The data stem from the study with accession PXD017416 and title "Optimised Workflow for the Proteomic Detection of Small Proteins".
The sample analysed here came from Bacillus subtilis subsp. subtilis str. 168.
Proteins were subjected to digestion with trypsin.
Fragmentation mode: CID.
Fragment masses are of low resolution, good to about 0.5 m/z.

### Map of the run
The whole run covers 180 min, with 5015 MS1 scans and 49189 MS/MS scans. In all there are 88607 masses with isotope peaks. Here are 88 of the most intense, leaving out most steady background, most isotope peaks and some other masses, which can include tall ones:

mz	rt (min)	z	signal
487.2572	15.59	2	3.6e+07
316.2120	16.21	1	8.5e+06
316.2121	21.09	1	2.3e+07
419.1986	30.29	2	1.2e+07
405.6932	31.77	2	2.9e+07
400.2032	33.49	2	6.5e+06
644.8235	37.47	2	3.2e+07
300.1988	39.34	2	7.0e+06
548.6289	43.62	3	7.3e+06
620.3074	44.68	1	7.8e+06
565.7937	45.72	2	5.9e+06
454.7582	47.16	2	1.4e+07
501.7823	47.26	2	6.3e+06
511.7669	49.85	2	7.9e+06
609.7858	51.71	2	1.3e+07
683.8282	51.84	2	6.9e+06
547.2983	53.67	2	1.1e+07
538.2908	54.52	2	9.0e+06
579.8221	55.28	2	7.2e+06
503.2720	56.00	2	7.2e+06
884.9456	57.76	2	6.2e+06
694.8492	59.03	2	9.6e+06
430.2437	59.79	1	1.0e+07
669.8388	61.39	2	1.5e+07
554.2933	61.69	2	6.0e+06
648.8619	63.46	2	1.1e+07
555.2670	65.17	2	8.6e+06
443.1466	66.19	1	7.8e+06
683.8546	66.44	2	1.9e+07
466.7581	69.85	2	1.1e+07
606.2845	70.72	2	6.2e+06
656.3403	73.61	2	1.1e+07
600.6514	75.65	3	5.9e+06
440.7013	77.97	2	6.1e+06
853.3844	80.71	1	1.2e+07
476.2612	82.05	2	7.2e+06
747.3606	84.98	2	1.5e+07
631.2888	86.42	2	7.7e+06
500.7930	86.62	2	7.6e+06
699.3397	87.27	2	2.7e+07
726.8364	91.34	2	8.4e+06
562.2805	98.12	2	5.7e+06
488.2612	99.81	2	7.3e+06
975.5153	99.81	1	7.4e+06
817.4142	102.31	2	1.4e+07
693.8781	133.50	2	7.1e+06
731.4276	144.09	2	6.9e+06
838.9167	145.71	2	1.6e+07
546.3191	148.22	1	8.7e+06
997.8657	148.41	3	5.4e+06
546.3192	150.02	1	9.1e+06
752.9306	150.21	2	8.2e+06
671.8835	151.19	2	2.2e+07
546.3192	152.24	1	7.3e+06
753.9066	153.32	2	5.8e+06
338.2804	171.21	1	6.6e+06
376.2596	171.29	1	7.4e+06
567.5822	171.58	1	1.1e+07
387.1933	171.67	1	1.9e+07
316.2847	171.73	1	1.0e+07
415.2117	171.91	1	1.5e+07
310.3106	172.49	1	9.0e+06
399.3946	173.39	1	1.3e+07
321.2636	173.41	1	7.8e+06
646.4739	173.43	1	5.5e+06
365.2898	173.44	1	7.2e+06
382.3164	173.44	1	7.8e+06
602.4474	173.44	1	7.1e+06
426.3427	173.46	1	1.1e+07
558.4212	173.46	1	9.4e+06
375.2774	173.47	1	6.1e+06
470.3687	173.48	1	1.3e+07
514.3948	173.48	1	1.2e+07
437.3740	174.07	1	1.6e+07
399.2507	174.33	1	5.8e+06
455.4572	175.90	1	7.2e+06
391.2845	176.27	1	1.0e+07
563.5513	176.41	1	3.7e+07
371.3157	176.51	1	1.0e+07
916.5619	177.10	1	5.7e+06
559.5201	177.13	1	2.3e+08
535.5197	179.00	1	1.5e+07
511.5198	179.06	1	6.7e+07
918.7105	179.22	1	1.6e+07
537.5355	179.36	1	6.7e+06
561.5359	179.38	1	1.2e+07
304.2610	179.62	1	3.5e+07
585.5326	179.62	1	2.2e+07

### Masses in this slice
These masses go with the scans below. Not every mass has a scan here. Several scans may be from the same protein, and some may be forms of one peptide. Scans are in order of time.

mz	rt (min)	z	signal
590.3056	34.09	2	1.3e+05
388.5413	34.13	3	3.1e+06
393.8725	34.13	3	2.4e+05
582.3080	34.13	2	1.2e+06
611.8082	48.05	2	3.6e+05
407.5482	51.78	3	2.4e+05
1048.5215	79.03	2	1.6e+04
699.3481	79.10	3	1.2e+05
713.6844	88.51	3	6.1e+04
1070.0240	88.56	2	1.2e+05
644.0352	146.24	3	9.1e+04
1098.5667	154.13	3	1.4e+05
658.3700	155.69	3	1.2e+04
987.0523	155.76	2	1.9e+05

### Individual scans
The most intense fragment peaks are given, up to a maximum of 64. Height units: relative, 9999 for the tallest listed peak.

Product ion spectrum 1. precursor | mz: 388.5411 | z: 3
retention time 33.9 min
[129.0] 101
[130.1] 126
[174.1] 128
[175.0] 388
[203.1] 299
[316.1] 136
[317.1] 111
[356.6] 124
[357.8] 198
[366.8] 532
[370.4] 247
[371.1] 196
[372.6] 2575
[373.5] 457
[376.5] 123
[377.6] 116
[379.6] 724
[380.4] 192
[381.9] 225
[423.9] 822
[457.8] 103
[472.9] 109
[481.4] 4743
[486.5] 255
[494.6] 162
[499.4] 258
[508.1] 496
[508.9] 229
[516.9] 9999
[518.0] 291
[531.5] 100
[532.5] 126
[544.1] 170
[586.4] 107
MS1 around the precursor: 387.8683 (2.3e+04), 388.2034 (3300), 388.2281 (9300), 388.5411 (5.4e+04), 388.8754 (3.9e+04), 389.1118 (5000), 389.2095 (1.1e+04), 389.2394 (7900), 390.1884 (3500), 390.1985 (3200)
Peak annotations: 175.0: a2, 203.1: b2, 423.9: y7 2+, 481.4: y8 2+, 516.9: y9 2+
Top candidate: MADTLERVTK, probability 99%

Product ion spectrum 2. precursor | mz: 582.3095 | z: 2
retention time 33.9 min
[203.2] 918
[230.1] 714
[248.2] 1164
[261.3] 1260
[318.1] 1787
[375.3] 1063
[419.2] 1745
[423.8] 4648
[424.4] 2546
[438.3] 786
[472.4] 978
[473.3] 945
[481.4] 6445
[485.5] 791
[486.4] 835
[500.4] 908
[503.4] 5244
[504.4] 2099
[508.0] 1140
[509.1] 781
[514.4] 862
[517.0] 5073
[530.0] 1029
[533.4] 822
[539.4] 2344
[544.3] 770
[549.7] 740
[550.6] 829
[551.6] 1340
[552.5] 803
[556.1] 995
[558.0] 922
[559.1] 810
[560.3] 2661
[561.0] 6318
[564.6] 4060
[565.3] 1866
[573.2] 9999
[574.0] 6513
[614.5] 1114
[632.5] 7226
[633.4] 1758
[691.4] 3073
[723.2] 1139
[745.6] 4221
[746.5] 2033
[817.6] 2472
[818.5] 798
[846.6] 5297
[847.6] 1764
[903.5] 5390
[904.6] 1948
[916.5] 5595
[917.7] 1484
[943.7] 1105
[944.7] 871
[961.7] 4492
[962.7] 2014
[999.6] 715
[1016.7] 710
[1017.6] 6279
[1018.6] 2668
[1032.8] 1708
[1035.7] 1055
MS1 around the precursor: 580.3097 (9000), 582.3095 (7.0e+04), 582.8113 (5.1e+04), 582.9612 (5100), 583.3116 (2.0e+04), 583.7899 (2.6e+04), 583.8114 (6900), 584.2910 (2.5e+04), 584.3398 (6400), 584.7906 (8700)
The same neutral mass as scan 1, at another charge and at about the same time. The peaks in common include that scan's b2, y7 2+, y8 2+ and y9 2+.
Peak annotations: 203.2: b2, 230.1: y2-H2O, 248.2: y2, 318.1: b3, 419.2: b4, 423.8: y7 2+, 481.4: y8 2+, 485.5: y4-H2O, 486.4: y4-NH3, 503.4: y4, 504.4: y4 13C, 514.4: b5-H2O, 517.0: y9 2+, 573.2: precursor-H2O 2+, 614.5: y5-H2O, 632.5: y5, 633.4: y5 13C, 745.6: y6, 746.5: y6 13C, 817.6: b7, 818.5: b7 13C, 846.6: y7, 847.6: y7 13C, 916.5: b8, 917.7: b8 13C, 961.7: y8, 962.7: y8 13C, 999.6: b9-H2O, 1017.6: b9, 1018.6: b9 13C, 1032.8: y9
Top candidate: MADTLERVTK, probability 99%

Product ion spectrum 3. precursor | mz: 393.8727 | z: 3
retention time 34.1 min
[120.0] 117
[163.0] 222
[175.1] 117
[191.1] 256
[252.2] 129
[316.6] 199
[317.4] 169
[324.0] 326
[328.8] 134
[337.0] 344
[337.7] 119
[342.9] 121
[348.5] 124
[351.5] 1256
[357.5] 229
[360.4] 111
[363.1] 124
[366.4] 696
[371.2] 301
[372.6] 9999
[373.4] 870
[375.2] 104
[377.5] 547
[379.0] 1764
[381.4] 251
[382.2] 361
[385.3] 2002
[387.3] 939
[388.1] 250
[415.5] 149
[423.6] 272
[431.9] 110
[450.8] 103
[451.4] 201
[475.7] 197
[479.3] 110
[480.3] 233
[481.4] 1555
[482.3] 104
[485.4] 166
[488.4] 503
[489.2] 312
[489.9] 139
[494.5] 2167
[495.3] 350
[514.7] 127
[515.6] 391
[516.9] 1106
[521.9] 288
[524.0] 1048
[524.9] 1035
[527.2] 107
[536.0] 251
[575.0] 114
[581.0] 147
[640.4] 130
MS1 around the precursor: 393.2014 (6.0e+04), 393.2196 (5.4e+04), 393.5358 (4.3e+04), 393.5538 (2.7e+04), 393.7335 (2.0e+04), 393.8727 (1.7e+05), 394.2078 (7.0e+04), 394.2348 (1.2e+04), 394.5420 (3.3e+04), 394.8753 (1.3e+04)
Peak annotations: 191.1: a2, 481.4: y8 2+, 516.9: y9 2+
Top candidate: M(ox)ADTLERVTK, probability 90%

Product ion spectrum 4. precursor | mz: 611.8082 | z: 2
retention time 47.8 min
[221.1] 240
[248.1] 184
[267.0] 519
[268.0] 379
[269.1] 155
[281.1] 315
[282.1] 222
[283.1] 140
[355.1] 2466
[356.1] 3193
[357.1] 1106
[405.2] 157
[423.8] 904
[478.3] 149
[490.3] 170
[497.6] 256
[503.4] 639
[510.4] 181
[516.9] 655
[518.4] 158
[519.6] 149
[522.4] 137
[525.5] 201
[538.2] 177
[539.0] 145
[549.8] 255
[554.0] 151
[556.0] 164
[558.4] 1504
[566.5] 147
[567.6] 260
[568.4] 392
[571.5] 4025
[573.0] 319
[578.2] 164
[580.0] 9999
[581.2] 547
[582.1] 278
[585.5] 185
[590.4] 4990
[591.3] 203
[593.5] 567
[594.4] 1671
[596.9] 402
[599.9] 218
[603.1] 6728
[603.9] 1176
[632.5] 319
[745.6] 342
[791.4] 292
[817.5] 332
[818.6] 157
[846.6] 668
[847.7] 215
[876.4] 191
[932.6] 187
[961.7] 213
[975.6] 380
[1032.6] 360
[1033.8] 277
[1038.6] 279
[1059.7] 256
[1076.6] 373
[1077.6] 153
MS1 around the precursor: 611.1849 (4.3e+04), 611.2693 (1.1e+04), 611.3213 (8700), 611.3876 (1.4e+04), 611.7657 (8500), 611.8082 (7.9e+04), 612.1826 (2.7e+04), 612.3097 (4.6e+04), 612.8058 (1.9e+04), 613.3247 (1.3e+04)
Against scan 2, the neutral mass is about 59.00 Da heavier. Shared peaks include that scan's y4, y5, y6, y7, y7 2+, y8, y9 and y9 2+. Shifted by that mass: scan 2's b7 to 876.4, b8 to 975.6, b9 to 1076.6.
Peak annotations: 423.8: y7 2+, 503.4: y4, 516.9: y9 2+, 591.3: b5, 603.1: precursor-H2O 2+, 632.5: y5, 745.6: y6, 846.6: y7, 847.7: y7 13C, 876.4: b7, 961.7: y8, 975.6: b8, 1032.6: y9, 1033.8: y9 13C, 1059.7: b9-NH3, 1076.6: b9, 1077.6: b9 13C
Top candidate: (carb)-M(ox)ADTLERVTK, probability 90%

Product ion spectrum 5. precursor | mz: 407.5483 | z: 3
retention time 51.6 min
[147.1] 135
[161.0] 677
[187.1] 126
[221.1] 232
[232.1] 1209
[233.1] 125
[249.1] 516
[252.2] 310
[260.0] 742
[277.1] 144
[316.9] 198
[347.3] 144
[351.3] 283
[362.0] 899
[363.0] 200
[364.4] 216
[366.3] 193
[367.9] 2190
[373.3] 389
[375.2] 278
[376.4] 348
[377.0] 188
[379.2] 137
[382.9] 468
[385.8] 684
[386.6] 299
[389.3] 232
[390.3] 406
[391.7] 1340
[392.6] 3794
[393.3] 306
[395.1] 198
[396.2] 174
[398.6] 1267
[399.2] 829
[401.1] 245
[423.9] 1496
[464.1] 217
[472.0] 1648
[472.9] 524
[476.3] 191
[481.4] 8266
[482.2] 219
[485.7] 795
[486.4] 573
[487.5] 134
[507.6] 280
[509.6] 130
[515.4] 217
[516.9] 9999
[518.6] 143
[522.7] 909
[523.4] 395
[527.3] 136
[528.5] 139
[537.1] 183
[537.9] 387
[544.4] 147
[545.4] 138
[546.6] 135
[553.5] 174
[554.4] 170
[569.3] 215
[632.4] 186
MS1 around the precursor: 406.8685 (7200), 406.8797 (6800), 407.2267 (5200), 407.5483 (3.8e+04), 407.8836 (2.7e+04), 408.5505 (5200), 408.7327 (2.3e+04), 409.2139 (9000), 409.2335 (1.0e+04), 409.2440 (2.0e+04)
Compared with scan 2, the neutral mass is about 57.02 Da heavier. The peaks in common include that scan's y7 2+, y8 2+ and y9 2+. Moved by the same mass: scan 2's b2 to 260.0, b3 to 375.2.
Peak annotations: 161.0: a1, 232.1: a2, 260.0: b2, 373.3: y6 2+, 375.2: b3, 423.9: y7 2+, 481.4: y8 2+, 516.9: y9 2+, 537.9: b9 2+
Top candidate: (cam)-MADTLERVTK, probability 70%

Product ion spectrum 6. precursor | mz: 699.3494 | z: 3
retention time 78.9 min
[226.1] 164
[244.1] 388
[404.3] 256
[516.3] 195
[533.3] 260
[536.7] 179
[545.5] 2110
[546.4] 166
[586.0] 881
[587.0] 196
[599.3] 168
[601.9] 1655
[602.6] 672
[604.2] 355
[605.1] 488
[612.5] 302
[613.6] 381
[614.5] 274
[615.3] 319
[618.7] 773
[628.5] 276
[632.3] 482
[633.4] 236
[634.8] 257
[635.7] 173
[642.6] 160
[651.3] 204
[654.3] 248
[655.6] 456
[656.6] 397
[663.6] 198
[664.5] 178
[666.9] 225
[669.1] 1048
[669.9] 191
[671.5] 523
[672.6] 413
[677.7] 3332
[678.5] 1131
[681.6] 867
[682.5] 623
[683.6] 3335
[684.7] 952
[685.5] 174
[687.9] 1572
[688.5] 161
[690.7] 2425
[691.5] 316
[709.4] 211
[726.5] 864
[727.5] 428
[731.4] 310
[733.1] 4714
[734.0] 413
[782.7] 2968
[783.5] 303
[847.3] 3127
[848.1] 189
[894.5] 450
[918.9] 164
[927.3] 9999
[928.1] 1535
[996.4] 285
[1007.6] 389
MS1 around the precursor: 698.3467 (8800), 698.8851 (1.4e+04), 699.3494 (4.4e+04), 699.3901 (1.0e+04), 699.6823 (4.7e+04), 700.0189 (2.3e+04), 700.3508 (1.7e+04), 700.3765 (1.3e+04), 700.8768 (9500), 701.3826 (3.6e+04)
Peak annotations: 244.1: b2, 404.3: b3, 533.3: b4, 545.5: y10 2+, 601.9: y11 2+, 632.3: b5, 633.4: b5 13C, 681.6: b11 2+, 683.6: y12 2+, 731.4: b6, 733.1: y13 2+, 782.7: y14 2+, 847.3: y15 2+, 894.5: b7, 927.3: y16 2+, 1007.6: b8
Top candidate: DQC(cam)EVVYLPRTEGISTTK, probability 90%

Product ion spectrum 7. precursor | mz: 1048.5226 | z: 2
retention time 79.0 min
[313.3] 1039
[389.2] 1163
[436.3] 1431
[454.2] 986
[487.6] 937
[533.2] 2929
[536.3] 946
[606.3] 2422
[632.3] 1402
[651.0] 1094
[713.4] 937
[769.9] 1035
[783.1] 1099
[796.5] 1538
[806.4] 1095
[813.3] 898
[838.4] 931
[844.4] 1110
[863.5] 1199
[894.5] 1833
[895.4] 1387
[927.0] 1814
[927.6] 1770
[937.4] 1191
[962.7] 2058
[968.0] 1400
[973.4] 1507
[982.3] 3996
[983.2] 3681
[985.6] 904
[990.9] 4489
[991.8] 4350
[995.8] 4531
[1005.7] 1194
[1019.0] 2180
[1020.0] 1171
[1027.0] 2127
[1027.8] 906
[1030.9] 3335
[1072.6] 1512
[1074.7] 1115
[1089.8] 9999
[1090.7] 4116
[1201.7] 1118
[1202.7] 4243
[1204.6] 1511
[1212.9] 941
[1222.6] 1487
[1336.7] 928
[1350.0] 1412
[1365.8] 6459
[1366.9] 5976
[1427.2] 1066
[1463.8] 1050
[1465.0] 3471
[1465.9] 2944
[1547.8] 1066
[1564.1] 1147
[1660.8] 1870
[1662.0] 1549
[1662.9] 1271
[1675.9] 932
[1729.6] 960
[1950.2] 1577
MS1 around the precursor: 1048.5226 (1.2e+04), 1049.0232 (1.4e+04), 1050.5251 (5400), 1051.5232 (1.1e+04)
The same neutral mass as scan 6, in a different charge state and at about the same time. Recurring here: scan 6's b4, b5, b7 and y16 2+.
Peak annotations: 436.3: y4, 533.2: b4, 536.3: y10-H2O 2+, 606.3: y6, 632.3: b5, 713.4: b6-H2O, 894.5: b7, 927.0: y16 2+, 982.3: y17-H2O 2+, 990.9: y17 2+, 1072.6: y10-NH3, 1089.8: y10, 1090.7: y10 13C, 1202.7: y11, 1365.8: y12, 1366.9: y12 13C, 1465.0: y13, 1465.9: y13 13C, 1547.8: b13, 1660.8: b14, 1662.0: b14 13C, 1675.9: y15-NH3
Top candidate: DQC(cam)EVVYLPRTEGISTTK, probability 99%

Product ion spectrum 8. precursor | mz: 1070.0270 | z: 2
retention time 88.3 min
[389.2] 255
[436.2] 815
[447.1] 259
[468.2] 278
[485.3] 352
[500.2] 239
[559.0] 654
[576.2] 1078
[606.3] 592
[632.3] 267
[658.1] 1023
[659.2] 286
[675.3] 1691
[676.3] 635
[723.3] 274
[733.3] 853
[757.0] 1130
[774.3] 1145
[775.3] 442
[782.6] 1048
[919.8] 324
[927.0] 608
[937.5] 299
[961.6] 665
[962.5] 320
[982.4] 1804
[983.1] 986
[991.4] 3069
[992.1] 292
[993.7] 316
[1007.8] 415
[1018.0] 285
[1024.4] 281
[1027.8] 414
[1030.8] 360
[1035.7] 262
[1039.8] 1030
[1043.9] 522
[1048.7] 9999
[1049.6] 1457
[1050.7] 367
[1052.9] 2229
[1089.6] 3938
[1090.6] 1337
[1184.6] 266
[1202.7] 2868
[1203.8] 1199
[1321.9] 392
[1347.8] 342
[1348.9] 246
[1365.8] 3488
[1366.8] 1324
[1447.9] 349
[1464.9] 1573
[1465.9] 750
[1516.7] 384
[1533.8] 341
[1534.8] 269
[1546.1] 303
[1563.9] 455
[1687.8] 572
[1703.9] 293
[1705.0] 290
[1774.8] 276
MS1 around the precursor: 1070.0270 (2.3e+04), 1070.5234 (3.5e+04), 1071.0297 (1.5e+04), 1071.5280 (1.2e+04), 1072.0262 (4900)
Against scan 7, the neutral mass is about 43.01 Da heavier. Shared peaks include scan 7's y4, y6, y10, y11, y12, y13, y16 2+ and y17 2+. Shifted by that mass: scan 7's b4 to 576.2, b5 to 675.3, b14 to 1703.9.
Peak annotations: 436.2: y4, 447.1: b3, 576.2: b4, 606.3: y6, 658.1: b5-NH3, 659.2: b5-NH3 13C, 675.3: b5, 676.3: b5 13C, 733.3: y13 2+, 774.3: b6, 775.3: b6 13C, 782.6: y14 2+, 927.0: y16 2+, 991.4: y17 2+, 1089.6: y10, 1090.6: y10 13C, 1184.6: y11-H2O, 1202.7: y11, 1203.8: y11 13C, 1347.8: y12-H2O, 1348.9: y12-H2O 13C, 1365.8: y12, 1366.8: y12 13C, 1447.9: y13-NH3, 1464.9: y13, 1465.9: y13 13C, 1516.7: b12-NH3, 1533.8: b12, 1534.8: b12 13C, 1563.9: y14, 1703.9: b14, 1705.0: b14 13C
Top candidate: (carb)-DQC(cam)EVVYLPRTEGISTTK, probability 85%

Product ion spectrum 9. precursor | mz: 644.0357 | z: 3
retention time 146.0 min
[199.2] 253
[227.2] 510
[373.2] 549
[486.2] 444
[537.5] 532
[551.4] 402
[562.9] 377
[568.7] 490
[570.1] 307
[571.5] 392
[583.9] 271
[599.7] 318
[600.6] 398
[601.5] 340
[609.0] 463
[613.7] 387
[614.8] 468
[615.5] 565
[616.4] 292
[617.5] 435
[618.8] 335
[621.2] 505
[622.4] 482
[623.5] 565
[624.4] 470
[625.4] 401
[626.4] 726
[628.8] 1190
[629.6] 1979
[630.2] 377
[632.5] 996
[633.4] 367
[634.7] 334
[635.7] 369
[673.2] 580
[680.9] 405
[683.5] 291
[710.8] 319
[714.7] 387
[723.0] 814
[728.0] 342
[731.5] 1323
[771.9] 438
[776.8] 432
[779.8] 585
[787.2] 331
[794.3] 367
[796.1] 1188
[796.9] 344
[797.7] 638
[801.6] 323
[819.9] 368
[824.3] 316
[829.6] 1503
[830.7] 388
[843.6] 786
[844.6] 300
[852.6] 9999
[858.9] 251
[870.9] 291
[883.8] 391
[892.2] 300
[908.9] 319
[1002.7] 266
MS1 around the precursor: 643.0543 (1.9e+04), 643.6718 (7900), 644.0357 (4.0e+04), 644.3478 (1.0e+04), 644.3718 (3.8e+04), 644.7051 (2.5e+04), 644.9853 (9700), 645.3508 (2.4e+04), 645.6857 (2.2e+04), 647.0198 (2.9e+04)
Peak annotations: 199.2: a2, 227.2: b2, 373.2: y3, 486.2: y4, 680.9: y11 2+, 683.5: b6, 723.0: b12 2+, 731.5: y12 2+, 796.1: y13 2+, 829.6: y7, 830.7: y7 13C, 852.6: y14 2+, 1002.7: b8
Top candidate: LILETIRYVDEVIPEK, probability 99%

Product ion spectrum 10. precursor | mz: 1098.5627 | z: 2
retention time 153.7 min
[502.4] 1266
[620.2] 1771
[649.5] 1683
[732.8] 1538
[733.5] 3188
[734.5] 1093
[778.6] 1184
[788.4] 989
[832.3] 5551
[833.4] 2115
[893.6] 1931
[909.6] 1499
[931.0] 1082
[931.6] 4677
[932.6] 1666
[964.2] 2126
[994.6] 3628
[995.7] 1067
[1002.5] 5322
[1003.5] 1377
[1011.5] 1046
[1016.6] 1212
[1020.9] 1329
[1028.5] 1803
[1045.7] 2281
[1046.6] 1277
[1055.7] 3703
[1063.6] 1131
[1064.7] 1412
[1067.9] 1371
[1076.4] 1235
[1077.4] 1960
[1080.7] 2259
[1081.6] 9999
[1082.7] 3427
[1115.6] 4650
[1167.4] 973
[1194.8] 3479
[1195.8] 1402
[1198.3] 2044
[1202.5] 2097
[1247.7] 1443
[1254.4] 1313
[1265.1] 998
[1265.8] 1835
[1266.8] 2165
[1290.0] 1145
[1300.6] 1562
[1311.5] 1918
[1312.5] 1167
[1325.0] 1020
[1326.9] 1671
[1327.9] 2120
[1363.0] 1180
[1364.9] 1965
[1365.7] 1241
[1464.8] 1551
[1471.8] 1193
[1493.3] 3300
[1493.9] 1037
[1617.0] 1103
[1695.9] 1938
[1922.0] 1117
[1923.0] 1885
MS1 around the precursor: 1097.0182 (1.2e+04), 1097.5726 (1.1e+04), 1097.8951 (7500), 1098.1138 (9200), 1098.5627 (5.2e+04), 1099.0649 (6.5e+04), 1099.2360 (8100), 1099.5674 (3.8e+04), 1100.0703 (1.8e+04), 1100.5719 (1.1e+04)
Peak annotations: 502.4: y4, 620.2: b5, 649.5: y5, 732.8: y13 2+, 733.5: b6, 734.5: b6 13C, 778.6: y6, 832.3: b7, 833.4: b7 13C, 893.6: y7, 931.6: b8, 932.6: b8 13C, 994.6: y8, 995.7: y8 13C, 1002.5: b9, 1003.5: b9 13C, 1063.6: y9-H2O, 1081.6: y9, 1082.7: y9 13C, 1115.6: b10, 1194.8: y10, 1195.8: y10 13C, 1247.7: y11-H2O, 1265.8: y11, 1364.9: y12, 1365.7: y12 13C, 1922.0: b17
Top candidate: (carb)-QLGDYLVVAISTDEFNLQK, probability 90%

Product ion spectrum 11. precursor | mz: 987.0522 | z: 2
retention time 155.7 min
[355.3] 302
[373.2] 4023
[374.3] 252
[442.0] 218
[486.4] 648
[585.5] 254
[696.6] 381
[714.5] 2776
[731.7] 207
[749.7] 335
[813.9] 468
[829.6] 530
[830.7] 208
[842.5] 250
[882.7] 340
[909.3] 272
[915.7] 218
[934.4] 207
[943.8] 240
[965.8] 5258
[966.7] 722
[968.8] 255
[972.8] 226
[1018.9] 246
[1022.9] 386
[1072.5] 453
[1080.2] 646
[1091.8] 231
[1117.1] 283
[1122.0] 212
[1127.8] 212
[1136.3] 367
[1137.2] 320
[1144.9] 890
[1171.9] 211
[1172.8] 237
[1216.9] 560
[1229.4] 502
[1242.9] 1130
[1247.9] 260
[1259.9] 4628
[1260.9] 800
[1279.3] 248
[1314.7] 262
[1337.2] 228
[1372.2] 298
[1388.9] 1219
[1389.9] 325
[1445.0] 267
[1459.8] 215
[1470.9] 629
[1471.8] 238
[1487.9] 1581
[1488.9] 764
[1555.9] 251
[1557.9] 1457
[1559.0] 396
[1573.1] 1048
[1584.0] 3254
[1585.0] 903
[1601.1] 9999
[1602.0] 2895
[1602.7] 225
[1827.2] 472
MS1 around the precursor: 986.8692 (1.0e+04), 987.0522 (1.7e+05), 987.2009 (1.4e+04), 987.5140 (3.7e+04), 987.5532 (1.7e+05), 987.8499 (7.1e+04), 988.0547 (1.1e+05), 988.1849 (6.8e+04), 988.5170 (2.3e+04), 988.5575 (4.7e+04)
Against scan 9, this peptide measures about 43.00 Da heavier. Recurring here: scan 9's y3, y4, y7 and y12 2+.
Peak annotations: 373.2: y3, 374.3: y3 13C, 486.4: y4, 696.6: y6-H2O, 714.5: y6, 731.7: y12 2+, 829.6: y7, 830.7: y7 13C, 882.7: b7, 909.3: y15 2+, 1091.8: y9, 1127.8: b9-NH3, 1144.9: b9, 1242.9: b10-NH3, 1247.9: y10, 1259.9: b10, 1260.9: b10 13C, 1388.9: b11, 1389.9: b11 13C, 1445.0: y12-NH3, 1470.9: b12-NH3, 1471.8: b12-NH3 13C, 1487.9: b12, 1488.9: b12 13C, 1573.1: a13, 1584.0: b13-NH3, 1585.0: b13-NH3 13C, 1601.1: b13, 1602.0: b13 13C, 1827.2: b15
Top candidate: (carb)-LILETIRYVDEVIPEK, probability 85%

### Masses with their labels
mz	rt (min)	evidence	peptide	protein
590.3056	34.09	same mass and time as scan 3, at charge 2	M(ox)ADTLERVTK	acpA
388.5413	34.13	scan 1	MADTLERVTK	acpA
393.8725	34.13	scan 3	M(ox)ADTLERVTK	acpA
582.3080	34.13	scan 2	MADTLERVTK	acpA
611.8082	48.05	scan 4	(carb)-M(ox)ADTLERVTK	acpA
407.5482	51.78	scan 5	(cam)-MADTLERVTK (uncertain)	acpA, if the peptide is right
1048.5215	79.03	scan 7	DQC(cam)EVVYLPRTEGISTTK	tagD
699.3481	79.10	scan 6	DQC(cam)EVVYLPRTEGISTTK	tagD
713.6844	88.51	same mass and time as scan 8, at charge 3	(carb)-DQC(cam)EVVYLPRTEGISTTK	tagD
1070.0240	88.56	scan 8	(carb)-DQC(cam)EVVYLPRTEGISTTK	tagD
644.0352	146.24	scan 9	LILETIRYVDEVIPEK	tagD
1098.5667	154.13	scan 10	(carb)-QLGDYLVVAISTDEFNLQK	tagD
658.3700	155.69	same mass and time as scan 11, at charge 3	(carb)-LILETIRYVDEVIPEK	tagD
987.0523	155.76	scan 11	(carb)-LILETIRYVDEVIPEK	tagD

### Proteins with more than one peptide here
- Scans 6, 7, 8, 9, 10 and 11: 3 peptides of Glycerol-3-phosphate cytidylyltransferase (tagD, P27623). These scans cover residues 26-44, 57-72 and 104-121 of its 129 residues.